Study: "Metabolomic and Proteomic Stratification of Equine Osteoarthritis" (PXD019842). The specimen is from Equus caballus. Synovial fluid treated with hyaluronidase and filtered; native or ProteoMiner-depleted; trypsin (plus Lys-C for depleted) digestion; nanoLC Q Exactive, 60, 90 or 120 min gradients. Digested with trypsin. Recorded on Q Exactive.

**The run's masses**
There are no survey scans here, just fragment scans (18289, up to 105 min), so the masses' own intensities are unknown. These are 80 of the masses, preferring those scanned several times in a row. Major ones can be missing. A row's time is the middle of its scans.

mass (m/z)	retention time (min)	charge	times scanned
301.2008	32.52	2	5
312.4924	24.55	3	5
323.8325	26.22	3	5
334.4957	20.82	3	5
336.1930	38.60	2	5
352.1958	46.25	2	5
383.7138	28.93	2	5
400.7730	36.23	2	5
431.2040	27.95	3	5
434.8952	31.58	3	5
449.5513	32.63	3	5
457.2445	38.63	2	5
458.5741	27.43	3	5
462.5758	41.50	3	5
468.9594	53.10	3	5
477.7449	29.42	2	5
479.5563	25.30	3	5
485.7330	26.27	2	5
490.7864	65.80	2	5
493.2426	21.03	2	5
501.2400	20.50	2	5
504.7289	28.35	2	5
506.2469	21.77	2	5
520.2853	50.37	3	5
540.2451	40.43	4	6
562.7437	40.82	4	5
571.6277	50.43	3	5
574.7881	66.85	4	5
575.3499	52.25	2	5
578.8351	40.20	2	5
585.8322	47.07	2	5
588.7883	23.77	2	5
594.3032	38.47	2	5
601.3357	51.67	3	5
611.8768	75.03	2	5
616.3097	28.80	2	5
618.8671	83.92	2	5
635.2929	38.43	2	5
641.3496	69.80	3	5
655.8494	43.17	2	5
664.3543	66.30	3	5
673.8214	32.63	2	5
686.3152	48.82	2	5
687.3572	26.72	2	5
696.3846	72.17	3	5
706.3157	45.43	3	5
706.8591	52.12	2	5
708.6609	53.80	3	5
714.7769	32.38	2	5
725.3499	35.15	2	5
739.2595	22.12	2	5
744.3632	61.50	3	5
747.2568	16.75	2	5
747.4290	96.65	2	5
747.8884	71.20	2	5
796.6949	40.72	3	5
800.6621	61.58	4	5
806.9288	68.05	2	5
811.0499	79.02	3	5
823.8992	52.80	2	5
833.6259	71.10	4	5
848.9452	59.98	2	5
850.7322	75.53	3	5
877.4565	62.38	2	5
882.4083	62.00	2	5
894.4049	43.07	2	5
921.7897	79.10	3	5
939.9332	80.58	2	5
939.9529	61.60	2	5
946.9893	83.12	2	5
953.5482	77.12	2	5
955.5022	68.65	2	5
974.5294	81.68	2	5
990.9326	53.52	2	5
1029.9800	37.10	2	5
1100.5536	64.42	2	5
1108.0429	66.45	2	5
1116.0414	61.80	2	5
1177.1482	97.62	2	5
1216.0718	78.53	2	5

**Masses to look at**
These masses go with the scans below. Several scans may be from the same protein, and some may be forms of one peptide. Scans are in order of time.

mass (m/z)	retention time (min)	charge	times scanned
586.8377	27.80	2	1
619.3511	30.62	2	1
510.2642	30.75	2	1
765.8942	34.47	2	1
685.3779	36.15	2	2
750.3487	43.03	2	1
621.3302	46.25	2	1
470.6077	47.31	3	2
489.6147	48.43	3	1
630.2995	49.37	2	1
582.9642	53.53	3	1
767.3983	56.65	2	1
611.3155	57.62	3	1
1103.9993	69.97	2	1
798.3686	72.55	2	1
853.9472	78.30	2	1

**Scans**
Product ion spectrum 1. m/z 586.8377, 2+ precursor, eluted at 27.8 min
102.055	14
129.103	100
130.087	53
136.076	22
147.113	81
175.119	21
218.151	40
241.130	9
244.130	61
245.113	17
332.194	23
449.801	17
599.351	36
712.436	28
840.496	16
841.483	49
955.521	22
Peaks accounted for:
mz,ion
147.11,y1
218.15,y2
332.19,y3
599.35,b5
712.44,b6
841.48,b7
955.52,b8
129.10,y1-H2O
130.09,y1-NH3
241.13,b2-NH3
102.06,immonium E
Peptide candidates: {"TREVLIENAK": 0.98}
From: S-methyl-5'-thioadenosine phosphorylase (LOC100065392, A0A3Q2KL85)

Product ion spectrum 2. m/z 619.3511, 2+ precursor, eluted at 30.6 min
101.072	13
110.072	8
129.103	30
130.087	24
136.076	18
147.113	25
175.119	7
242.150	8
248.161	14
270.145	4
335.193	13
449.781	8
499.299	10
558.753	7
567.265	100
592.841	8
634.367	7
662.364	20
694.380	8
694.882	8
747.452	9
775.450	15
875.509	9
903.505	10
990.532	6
Peaks accounted for:
mz,ion
147.11,y1
248.16,y2
335.19,y3
499.30,b4
662.36,b5
775.45,b6
903.51,b7
990.53,b8
129.10,y1-H2O
130.09,y1-NH3
634.37,a5
747.45,a6
875.51,a7
101.07,immonium Q
136.08,immonium Y
Peptide candidates: {"RIQTYLQSTK": 0.99}
From: UMP-CMP kinase (CMPK1, A0A9L0RTE5)

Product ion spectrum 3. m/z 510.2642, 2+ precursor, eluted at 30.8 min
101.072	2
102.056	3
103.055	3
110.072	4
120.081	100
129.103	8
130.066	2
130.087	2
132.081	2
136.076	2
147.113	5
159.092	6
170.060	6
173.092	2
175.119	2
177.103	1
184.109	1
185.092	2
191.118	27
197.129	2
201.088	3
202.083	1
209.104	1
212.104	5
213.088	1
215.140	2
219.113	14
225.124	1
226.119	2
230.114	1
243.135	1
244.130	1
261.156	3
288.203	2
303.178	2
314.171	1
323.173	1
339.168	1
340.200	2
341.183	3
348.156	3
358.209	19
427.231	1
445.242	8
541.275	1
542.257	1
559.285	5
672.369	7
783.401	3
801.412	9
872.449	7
Peaks accounted for:
mz,ion
147.11,y1
261.16,y2
358.21,y3
445.24,y4
559.29,y5
672.37,y6
801.41,y7
872.45,y8
219.11,b2
348.16,b3
129.10,y1-H2O
130.09,y1-NH3
244.13,y2-NH3
340.20,y3-H2O
341.18,y3-NH3
427.23,y4-H2O
541.28,y5-H2O
542.26,y5-NH3
783.40,y7-H2O
191.12,a2
173.09,internal AE-CO
184.11,internal PN-CO
185.09,internal SP
201.09,internal AE
202.08,internal NS
212.10,internal PN
215.14,internal EL-CO
225.12,internal EL-H2O
243.14,internal EL
314.17,internal AEL
102.06,immonium E
120.08,immonium F
Peptide candidates: {"FAELNSPNK": 0.99}
From: Cytosolic non-specific dipeptidase (CNDP2, F7B5P1)

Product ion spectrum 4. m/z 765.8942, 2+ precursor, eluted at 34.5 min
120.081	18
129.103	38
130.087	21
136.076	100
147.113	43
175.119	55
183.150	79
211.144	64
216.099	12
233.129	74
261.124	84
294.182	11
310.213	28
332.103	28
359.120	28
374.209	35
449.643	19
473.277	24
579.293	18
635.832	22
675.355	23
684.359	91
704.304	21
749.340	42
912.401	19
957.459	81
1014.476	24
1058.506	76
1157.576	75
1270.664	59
Peaks accounted for:
mz,ion
147.11,y1
704.30,y7
957.46,y9
1058.51,y10
1157.58,y11
579.29,y11 2+
1270.66,y12
635.83,y12 2+
684.36,y13 2+
261.12,b2
374.21,b3
473.28,b4
129.10,y1-H2O
130.09,y1-NH3
675.36,y13-H2O 2+
233.13,a2
183.15,internal PI-CO
211.14,internal PI
310.21,internal PIV
136.08,immonium Y
Peptide candidates: {"YPIVTPRPAC[Carbamidomethyl]GGDK": 0.99}
From: Aggrecan core protein (ACAN, F7C3C6)

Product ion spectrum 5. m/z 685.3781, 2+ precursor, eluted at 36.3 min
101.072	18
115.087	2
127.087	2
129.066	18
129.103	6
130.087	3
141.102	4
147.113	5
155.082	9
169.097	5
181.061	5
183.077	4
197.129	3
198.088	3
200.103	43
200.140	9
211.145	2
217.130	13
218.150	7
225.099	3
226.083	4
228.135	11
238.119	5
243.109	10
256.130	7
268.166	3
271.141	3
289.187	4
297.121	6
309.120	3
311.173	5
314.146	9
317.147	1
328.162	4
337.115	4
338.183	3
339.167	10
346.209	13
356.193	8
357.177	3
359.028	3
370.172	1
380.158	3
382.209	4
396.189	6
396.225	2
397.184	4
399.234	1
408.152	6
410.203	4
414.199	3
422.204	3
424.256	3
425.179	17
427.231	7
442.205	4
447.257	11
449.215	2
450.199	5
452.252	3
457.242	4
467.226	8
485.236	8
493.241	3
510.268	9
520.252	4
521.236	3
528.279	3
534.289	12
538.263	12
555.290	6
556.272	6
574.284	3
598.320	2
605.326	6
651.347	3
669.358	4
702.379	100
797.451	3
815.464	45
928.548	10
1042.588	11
Peaks accounted for:
mz,ion
147.11,y1
218.15,y2
289.19,y3
346.21,y4
447.26,y5
534.29,y6
605.33,y7
702.38,y8
815.46,y9
928.55,y10
1042.59,y11
129.07,b2
200.10,b3
328.16,b4
442.21,b5
555.29,b6
129.10,y1-H2O
130.09,y1-NH3
200.14,y2-H2O
797.45,y9-H2O
399.23,y9-H2O 2+
425.18,b5-NH3
538.26,b6-NH3
651.35,b7-NH3
101.07,a2
141.10,internal PA-CO
169.10,internal PA
211.15,internal IP
228.14,internal NI
238.12,internal PAS-H2O
243.11,internal QN
256.13,internal PAS
271.14,internal AAQ
314.15,internal AQN
317.15,internal ASTG
356.19,internal QNI
357.18,internal PAST
414.20,internal PASTG
427.23,internal AQNI
485.24,internal PASTGA
Peptide candidates: {"GAAQNIIPASTGAAK": 0.99}
From: Glyceraldehyde-3-phosphate dehydrogenase (GAPDH, A0A9L0SCR2)

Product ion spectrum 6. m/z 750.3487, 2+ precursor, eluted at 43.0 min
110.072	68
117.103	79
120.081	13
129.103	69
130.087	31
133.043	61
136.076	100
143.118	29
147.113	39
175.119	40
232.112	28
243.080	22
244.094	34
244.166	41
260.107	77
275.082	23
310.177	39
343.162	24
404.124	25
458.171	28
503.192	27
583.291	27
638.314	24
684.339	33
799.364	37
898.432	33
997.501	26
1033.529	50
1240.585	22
Peaks accounted for:
mz,ion
147.11,y1
310.18,y2
583.29,y4
684.34,y5
799.36,y6
898.43,y7
997.50,y8
1240.59,y10
260.11,b2
503.19,b4
129.10,y1-H2O
130.09,y1-NH3
232.11,a2
244.09,internal NE
275.08,internal C[Carbamidomethyl]N
343.16,internal NEV
404.12,internal C[Carbamidomethyl]NE
133.04,immonium C(cam)
136.08,immonium Y
Peptide candidates: {"VC[Carbamidomethyl]NEVVDTC[Carbamidomethyl]LYK": 0.99}
From: Protein phosphatase 1A (PPM1A, F6XBL5)

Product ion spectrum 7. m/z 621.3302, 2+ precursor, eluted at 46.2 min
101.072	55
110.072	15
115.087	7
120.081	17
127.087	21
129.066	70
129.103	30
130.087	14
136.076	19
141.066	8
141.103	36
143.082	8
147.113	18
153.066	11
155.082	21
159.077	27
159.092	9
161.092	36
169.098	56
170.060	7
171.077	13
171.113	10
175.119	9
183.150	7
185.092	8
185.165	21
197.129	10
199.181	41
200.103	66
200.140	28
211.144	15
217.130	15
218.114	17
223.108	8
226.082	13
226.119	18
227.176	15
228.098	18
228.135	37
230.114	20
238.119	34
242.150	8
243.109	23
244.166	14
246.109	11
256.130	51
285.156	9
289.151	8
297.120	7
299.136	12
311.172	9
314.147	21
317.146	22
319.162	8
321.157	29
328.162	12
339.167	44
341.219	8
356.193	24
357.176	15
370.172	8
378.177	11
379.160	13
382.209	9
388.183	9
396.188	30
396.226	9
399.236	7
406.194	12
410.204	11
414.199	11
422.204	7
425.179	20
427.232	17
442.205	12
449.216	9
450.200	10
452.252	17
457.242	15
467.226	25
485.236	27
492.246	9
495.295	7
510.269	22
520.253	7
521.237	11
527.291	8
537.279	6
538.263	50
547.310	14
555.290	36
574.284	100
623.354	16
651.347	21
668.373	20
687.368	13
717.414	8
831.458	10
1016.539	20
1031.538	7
Against scan 5, the neutral mass is about 128.10 Da lighter. Recurring here: scan 5's b2, b3, b4, b5 and b6. Shifted by that mass: that scan's y3 to 161.09 (y2 here), y4 to 218.11 (y3 here), y5 to 319.16 (y4 here), y6 to 406.19 (y5 here), y8 to 574.28 (y7 here).
Peaks accounted for:
mz,ion
161.09,y2
218.11,y3
319.16,y4
406.19,y5
574.28,y7
687.37,y8
129.07,b2
200.10,b3
328.16,b4
442.21,b5
555.29,b6
668.37,b7
143.08,y2-H2O
388.18,y5-H2O
425.18,b5-NH3
537.28,b6-H2O
538.26,b6-NH3
651.35,b7-NH3
101.07,a2
527.29,a6
228.10,internal STG-H2O
230.11,internal TGA
238.12,internal PAS-H2O
246.11,internal STG
256.13,internal PAS
314.15,internal AQN
317.15,internal ASTG
341.22,internal NII
356.19,internal QNI
357.18,internal PAST
414.20,internal PASTG
427.23,internal AQNI
485.24,internal PASTGA
Peptide candidates: {"GAAQNIIPASTGAA": 0.99}
From: Glyceraldehyde-3-phosphate dehydrogenase (GAPDH, A0A9L0SCR2)

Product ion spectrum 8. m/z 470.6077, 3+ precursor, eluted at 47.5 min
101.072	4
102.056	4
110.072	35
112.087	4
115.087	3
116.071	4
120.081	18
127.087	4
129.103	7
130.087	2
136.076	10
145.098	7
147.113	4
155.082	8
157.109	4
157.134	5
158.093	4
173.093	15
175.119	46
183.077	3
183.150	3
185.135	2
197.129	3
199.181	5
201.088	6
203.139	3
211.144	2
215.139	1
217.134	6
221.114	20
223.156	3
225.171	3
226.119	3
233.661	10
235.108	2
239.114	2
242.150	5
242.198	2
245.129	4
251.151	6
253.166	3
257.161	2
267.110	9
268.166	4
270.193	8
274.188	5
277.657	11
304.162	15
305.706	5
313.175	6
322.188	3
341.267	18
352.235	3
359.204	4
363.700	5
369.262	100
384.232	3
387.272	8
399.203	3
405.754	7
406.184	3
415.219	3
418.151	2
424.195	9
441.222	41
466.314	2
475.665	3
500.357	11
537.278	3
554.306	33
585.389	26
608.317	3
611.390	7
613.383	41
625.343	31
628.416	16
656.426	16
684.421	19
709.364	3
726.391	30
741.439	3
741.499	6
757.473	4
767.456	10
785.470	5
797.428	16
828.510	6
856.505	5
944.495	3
Peaks accounted for:
mz,ion
175.12,y1
304.16,y2
441.22,y3
221.11,y3 2+
554.31,y4
277.66,y4 2+
625.34,y5
313.18,y5 2+
726.39,y6
363.70,y6 2+
797.43,y7
944.50,y8
270.19,b2
369.26,b3
185.14,b3 2+
466.31,b4
233.66,b4 2+
613.38,b5
684.42,b6
785.47,b7
856.51,b8
157.11,y1-H2O
158.09,y1-NH3
424.20,y3-NH3
537.28,y4-NH3
608.32,y5-NH3
709.36,y6-NH3
253.17,b2-NH3
127.09,b2-NH3 2+
352.24,b3-NH3
767.46,b7-H2O
384.23,b7-H2O 2+
242.20,a2
341.27,a3
585.39,a5
656.43,a6
757.47,a7
828.51,a8
145.10,internal AT-CO
155.08,internal AT-H2O
173.09,internal AT
197.13,internal VP
217.13,internal PF-CO
223.16,internal LH-CO
239.11,internal HE-CO
245.13,internal PF
251.15,internal LH
267.11,internal HE
322.19,internal ALH
102.06,immonium E
110.07,immonium H
112.09,immonium R-NH3
120.08,immonium F
Peptide candidates: {"RLVPFATALHER": 0.99}
From: Apolipoprotein A-IV (APOA4, A0A5F5PEE6)

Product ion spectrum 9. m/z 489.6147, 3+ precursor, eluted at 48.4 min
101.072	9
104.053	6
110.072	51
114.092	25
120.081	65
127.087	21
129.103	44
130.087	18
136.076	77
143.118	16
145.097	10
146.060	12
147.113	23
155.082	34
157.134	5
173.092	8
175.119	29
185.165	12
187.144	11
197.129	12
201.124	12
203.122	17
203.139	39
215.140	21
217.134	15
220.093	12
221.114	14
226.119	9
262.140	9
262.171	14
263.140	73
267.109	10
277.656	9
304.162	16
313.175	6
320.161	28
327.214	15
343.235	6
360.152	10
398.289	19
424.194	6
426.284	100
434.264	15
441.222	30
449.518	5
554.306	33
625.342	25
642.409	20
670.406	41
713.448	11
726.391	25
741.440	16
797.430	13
Against scan 8, the neutral mass is about 57.02 Da heavier. Shared peaks include scan 8's y3, y3 2+, y4, y4 2+, y5, y5 2+, y6 and y7. Shifted by that mass, divided by the ion's charge: scan 8's b2 to 327.21, b3 to 426.28, b4 2+ to 262.17, b5 to 670.41, b6 to 741.44.
Peaks accounted for:
mz,ion
175.12,y1
304.16,y2
441.22,y3
221.11,y3 2+
554.31,y4
277.66,y4 2+
625.34,y5
313.18,y5 2+
726.39,y6
797.43,y7
327.21,b2
426.28,b3
262.17,b4 2+
670.41,b5
741.44,b6
424.19,y3-NH3
398.29,a3
642.41,a5
713.45,a6
145.10,internal AT-CO
155.08,internal AT-H2O
173.09,internal AT
197.13,internal VP
267.11,internal HE
320.16,internal FAT
110.07,immonium H
120.08,immonium F
Peptide candidates: {"[Carbamidomethyl]-RLVPFATALHER": 0.70, "something else": 0.30}
From: Apolipoprotein A-IV (APOA4, A0A5F5PEE6), if the peptide is right

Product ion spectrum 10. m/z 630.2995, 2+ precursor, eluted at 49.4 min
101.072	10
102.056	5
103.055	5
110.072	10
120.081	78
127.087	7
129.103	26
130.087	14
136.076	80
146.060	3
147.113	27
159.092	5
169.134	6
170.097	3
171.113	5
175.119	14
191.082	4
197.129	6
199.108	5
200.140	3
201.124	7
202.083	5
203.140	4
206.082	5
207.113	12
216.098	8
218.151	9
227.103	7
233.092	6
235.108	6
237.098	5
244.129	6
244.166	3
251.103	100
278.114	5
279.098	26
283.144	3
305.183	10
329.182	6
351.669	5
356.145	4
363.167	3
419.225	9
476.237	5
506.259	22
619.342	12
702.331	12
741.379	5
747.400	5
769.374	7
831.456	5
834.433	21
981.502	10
Peaks accounted for:
mz,ion
147.11,y1
218.15,y2
305.18,y3
419.23,y4
506.26,y5
619.34,y6
747.40,y7
834.43,y8
981.50,y9
279.10,b2
129.10,y1-H2O
130.09,y1-NH3
200.14,y2-H2O
201.12,y2-NH3
251.10,a2
202.08,internal SN
207.11,internal FS-CO
216.10,internal SQ
235.11,internal FS
329.18,internal SQL
363.17,internal FSQ
101.07,immonium Q
120.08,immonium F
136.08,immonium Y
Peptide candidates: {"DYFSQLSNSAK": 0.99}
From: Apolipoprotein A-IV (APOA4, A0A5F5PEE6)

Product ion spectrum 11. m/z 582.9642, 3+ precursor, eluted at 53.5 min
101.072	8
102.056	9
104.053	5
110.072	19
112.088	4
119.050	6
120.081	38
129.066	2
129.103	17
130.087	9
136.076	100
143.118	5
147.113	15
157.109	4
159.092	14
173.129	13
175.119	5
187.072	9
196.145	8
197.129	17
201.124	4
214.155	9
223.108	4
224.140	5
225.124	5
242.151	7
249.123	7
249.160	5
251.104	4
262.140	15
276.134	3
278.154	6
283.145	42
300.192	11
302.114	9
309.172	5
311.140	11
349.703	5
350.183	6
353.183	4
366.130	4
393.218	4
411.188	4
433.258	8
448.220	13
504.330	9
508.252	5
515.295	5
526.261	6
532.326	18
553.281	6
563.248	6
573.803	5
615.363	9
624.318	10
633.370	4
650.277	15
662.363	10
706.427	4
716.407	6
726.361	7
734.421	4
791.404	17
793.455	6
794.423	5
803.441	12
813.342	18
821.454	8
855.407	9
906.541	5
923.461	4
Peaks accounted for:
mz,ion
147.11,y1
262.14,y2
448.22,y3
563.25,y4
650.28,y5
813.34,y6
433.26,b3
532.33,b4
633.37,b5
734.42,b6
821.45,b7
129.10,y1-H2O
130.09,y1-NH3
515.30,b4-NH3
615.36,b5-H2O
716.41,b6-H2O
803.44,b7-H2O
504.33,a4
706.43,a6
793.46,a7
366.13,internal YSD
112.09,immonium R-NH3
136.08,immonium Y
159.09,immonium W
Peptide candidates: {"RIYVTTSLYSDWDK": 0.99}
From: Methanethiol oxidase (SELENBP1, F7CI32)
Probable second peptide in the scan: QLEGLAFQMK [z=2] - b2 242.15, y2 278.15, y4 553.28, y5 624.32, y7 794.42, y8 923.46

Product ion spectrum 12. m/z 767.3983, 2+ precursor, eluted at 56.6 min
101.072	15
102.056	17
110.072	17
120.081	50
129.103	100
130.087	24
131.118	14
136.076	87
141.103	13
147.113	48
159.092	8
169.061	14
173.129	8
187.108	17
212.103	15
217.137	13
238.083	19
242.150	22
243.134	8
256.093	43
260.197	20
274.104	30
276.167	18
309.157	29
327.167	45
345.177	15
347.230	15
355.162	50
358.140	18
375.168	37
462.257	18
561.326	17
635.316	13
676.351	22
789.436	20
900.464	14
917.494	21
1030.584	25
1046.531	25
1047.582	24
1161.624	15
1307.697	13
Peaks accounted for:
mz,ion
147.11,y1
347.23,y3
462.26,y4
561.33,y5
676.35,y6
789.44,y7
917.49,y8
1030.58,y9
1161.62,y10
274.10,b3
129.10,y1-H2O
130.09,y1-NH3
900.46,y8-NH3
169.06,b2-H2O
256.09,b3-H2O
355.16,b4-H2O
102.06,a1
375.17,internal GSVM
101.07,immonium Q
Peptide candidates: {"EGSVMLQIDVDTVK": 0.99}
From: Methanethiol oxidase (SELENBP1, F7CI32)

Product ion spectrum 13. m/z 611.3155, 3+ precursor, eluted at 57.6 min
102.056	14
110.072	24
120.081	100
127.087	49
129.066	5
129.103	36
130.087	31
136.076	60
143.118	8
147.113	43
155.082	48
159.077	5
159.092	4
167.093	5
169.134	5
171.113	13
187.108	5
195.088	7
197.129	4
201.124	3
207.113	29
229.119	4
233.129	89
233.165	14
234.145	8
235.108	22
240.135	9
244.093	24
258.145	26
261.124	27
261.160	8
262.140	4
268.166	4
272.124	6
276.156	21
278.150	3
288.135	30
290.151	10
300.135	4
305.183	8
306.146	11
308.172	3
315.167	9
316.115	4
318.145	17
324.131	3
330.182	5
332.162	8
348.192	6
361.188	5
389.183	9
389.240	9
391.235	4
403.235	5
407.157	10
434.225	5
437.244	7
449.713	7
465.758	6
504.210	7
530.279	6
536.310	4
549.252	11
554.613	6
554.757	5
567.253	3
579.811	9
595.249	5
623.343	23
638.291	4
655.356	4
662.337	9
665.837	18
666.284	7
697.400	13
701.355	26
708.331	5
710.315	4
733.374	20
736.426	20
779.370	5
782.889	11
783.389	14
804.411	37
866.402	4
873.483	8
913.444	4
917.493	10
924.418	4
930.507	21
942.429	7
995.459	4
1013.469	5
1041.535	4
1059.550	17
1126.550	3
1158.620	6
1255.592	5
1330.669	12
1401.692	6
Peaks accounted for:
mz,ion
147.11,y1
276.16,y2
389.24,y3
536.31,y4
623.34,y5
736.43,y6
873.48,y7
437.24,y7 2+
930.51,y8
465.76,y8 2+
1059.55,y9
530.28,y9 2+
1158.62,y10
579.81,y10 2+
1330.67,y12
665.84,y12 2+
1401.69,y13
701.36,y13 2+
782.89,y14 2+
554.61,y15 3+
171.11,b2
268.17,b3
129.10,y1-H2O
130.09,y1-NH3
258.15,y2-H2O
1041.54,y9-H2O
143.12,a2
127.09,internal GP-CO
129.07,internal AG
155.08,internal GP
167.09,internal GH-CO
195.09,internal GH
201.12,internal LS
207.11,internal YA-CO
229.12,internal VE
233.13,internal PY-CO
233.17,internal FL-CO
235.11,internal YA
244.09,internal AGD
261.12,internal PY
261.16,internal FL
272.12,internal GDV
308.17,internal GHL
318.15,internal GPY
324.13,internal EGH
330.18,internal LSF-H2O
332.16,internal PYA
348.19,internal LSF
389.18,internal GPYA
407.16,internal YAGD
504.21,internal PYAGD
102.06,immonium E
110.07,immonium H
120.08,immonium F
136.08,immonium Y
783.39,y14 2+ 13C
Peptide candidates: {"LGPYAGDVEGHLSFLEK": 0.99}
From: Apolipoprotein A-IV (APOA4, A0A5F5PEE6)

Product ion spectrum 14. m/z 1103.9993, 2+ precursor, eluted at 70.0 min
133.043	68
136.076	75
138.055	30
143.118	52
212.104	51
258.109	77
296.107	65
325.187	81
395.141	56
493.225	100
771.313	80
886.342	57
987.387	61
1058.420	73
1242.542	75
Peaks accounted for:
mz,ion
493.23,y3
771.31,y5
886.34,y6
987.39,y7
1058.42,y8
1242.54,y10
258.11,b3
395.14,internal C[Carbamidomethyl]YA
133.04,immonium C(cam)
136.08,immonium Y
Peptide candidates: {"EAGIC[Carbamidomethyl]YASIALATDYDC[Carbamidomethyl]WK": 0.90}
From: S-methyl-5'-thioadenosine phosphorylase (LOC100065392, A0A3Q2KL85)

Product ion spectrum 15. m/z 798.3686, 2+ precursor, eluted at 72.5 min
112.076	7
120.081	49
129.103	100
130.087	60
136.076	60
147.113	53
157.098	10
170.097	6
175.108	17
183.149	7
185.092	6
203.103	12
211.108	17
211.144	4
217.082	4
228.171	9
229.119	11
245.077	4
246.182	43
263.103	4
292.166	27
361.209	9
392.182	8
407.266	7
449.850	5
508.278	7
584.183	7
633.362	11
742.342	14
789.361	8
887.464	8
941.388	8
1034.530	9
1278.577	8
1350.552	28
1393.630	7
Peaks accounted for:
mz,ion
147.11,y1
246.18,y2
361.21,y3
508.28,y4
1393.63,y11
203.10,b2
584.18,b5
941.39,b8
1350.55,b11
129.10,y1-H2O
130.09,y1-NH3
228.17,y2-H2O
185.09,b2-H2O
175.11,a2
789.36,precursor-H2O 2+
183.15,internal PL-CO
211.14,internal PL
217.08,internal TD
263.10,internal DF
120.08,immonium F
Peptide candidates: {"TTDEDFPLFFDVK plus a sodium ion in place of a proton (+21.982 Da), site not determined": 0.90}
From: Prothrombin (F2, F7BFJ1)

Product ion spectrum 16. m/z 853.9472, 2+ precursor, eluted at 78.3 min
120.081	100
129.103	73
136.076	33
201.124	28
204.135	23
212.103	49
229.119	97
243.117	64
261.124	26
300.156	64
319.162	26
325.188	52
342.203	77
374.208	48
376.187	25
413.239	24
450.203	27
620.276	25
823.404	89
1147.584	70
Peaks accounted for:
mz,ion
204.14,y2
319.16,y3
450.20,y4
823.40,y7
1147.58,y10
229.12,b2
342.20,b3
413.24,b4
129.10,y1-H2O
201.12,a2
212.10,internal PN
261.12,internal PY
300.16,internal DLA
325.19,internal PNL
374.21,internal LPY
620.28,internal PYLMD
120.08,immonium F
136.08,immonium Y
Peptide candidates: {"LDLAFPNLPYLMDGK": 0.99}
From: Glutathione S-transferase (A0A9L0SR64)

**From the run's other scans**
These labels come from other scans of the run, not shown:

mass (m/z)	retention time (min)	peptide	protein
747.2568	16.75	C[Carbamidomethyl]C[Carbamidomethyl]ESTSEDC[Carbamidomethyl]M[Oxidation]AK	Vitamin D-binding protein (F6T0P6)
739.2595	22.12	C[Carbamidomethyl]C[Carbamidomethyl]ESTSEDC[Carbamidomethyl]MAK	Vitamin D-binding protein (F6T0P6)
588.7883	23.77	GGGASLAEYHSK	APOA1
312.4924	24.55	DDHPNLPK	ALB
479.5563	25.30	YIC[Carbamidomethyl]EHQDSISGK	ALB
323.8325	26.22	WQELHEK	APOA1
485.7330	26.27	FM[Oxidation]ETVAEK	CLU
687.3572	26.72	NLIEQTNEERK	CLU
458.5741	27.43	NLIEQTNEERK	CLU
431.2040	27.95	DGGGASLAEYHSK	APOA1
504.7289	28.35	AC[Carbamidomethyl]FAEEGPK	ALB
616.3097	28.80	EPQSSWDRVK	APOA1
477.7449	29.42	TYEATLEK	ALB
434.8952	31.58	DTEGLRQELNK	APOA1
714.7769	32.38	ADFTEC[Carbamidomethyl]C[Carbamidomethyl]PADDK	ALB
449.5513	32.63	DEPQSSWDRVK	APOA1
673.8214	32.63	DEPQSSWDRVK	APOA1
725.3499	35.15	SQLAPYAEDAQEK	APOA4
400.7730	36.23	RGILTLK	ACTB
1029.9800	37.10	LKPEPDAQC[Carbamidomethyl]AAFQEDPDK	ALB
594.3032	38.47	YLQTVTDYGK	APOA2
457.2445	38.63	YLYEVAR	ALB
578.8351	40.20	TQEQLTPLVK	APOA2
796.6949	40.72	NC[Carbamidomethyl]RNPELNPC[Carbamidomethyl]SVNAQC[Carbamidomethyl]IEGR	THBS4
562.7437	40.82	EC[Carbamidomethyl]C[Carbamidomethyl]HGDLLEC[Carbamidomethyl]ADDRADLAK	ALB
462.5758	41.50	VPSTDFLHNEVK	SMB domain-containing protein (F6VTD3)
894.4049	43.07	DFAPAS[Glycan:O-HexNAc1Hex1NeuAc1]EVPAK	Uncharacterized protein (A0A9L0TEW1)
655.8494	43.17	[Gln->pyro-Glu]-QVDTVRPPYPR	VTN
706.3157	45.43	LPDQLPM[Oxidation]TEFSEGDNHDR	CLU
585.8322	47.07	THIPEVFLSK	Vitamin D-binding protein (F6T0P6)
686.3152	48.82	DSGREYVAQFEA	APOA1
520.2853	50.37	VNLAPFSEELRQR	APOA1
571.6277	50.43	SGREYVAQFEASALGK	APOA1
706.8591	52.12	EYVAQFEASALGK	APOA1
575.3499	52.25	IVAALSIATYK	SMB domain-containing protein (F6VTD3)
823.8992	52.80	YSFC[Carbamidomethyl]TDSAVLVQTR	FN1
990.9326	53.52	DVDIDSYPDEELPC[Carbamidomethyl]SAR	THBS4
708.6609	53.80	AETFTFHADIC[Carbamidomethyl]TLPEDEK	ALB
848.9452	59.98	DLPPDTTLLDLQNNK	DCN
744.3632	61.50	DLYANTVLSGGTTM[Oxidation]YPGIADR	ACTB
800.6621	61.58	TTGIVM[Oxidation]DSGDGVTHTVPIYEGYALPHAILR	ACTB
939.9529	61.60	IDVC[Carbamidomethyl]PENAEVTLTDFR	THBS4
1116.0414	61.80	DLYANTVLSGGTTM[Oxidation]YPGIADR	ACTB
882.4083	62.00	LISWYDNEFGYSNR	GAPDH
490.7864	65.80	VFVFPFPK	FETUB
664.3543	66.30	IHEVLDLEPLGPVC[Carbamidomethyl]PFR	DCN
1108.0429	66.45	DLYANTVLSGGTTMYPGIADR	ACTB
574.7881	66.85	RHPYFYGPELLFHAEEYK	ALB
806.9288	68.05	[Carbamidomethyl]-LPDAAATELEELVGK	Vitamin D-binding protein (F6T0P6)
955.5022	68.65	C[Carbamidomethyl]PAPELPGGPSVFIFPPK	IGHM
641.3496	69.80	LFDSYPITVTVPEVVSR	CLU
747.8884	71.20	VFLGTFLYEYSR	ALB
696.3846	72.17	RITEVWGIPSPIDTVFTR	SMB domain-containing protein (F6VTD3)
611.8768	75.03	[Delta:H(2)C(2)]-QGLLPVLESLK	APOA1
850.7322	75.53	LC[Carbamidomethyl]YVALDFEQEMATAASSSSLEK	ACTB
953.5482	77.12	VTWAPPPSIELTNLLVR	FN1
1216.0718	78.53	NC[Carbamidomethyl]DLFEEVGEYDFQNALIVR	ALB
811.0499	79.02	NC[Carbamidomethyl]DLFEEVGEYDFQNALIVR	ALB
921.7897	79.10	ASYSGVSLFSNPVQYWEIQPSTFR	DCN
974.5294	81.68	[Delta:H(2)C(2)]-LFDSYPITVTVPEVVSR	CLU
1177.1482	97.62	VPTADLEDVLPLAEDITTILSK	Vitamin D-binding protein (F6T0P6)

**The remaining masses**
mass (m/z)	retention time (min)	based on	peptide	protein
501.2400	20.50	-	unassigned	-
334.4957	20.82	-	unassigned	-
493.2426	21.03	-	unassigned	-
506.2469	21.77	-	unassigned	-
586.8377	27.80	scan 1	TREVLIENAK	S-methyl-5'-thioadenosine phosphorylase (A0A3Q2KL85)
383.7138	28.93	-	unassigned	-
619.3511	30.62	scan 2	RIQTYLQSTK	CMPK1
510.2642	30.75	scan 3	FAELNSPNK	CNDP2
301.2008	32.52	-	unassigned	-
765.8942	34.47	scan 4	YPIVTPRPAC[Carbamidomethyl]GGDK	ACAN
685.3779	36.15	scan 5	GAAQNIIPASTGAAK	GAPDH
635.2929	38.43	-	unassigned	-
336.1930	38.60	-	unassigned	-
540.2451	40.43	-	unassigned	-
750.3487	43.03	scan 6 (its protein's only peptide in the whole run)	VC[Carbamidomethyl]NEVVDTC[Carbamidomethyl]LYK	PPM1A (rests on one peptide)
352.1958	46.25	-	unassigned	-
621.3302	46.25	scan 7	GAAQNIIPASTGAA	GAPDH
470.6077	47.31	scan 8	RLVPFATALHER	APOA4
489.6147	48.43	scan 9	[Carbamidomethyl]-RLVPFATALHER (uncertain)	APOA4, if the peptide is right
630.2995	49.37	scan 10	DYFSQLSNSAK	APOA4
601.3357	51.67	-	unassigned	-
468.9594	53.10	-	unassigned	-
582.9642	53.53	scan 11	RIYVTTSLYSDWDK	SELENBP1
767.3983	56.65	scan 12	EGSVMLQIDVDTVK	SELENBP1
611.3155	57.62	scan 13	LGPYAGDVEGHLSFLEK	APOA4
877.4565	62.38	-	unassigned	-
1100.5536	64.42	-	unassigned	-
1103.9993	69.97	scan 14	EAGIC[Carbamidomethyl]YASIALATDYDC[Carbamidomethyl]WK	S-methyl-5'-thioadenosine phosphorylase (A0A3Q2KL85)
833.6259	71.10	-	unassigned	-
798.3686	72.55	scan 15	TTDEDFPLFFDVK + a sodium ion in place of a proton (+21.982 Da) (site open)	Prothrombin (F7BFJ1)
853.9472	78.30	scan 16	LDLAFPNLPYLMDGK	Glutathione S-transferase (A0A9L0SR64)
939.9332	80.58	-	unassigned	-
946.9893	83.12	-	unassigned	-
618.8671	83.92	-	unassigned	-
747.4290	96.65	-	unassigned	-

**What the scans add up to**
- Scans 1 and 14: 2 peptides of S-methyl-5'-thioadenosine phosphorylase (LOC100065392, A0A3Q2KL85). These scans cover residues 223-232 and 282-300 of its 358 residues.
- Scans 5 and 7: 2 peptides of Glyceraldehyde-3-phosphate dehydrogenase (GAPDH, A0A9L0SCR2). These scans cover residues 213-227 of its 347 residues.
- Scans 8, 10 and 13: 3 peptides of Apolipoprotein A-IV (APOA4, A0A5F5PEE6). These scans cover residues 33-43, 79-90 and 329-345 of its 381 residues. Scan 9 may belong here too.
- Scans 11 and 12: 2 peptides of Methanethiol oxidase (SELENBP1, F7CI32). These scans cover residues 513-526 and 535-548 of its 632 residues.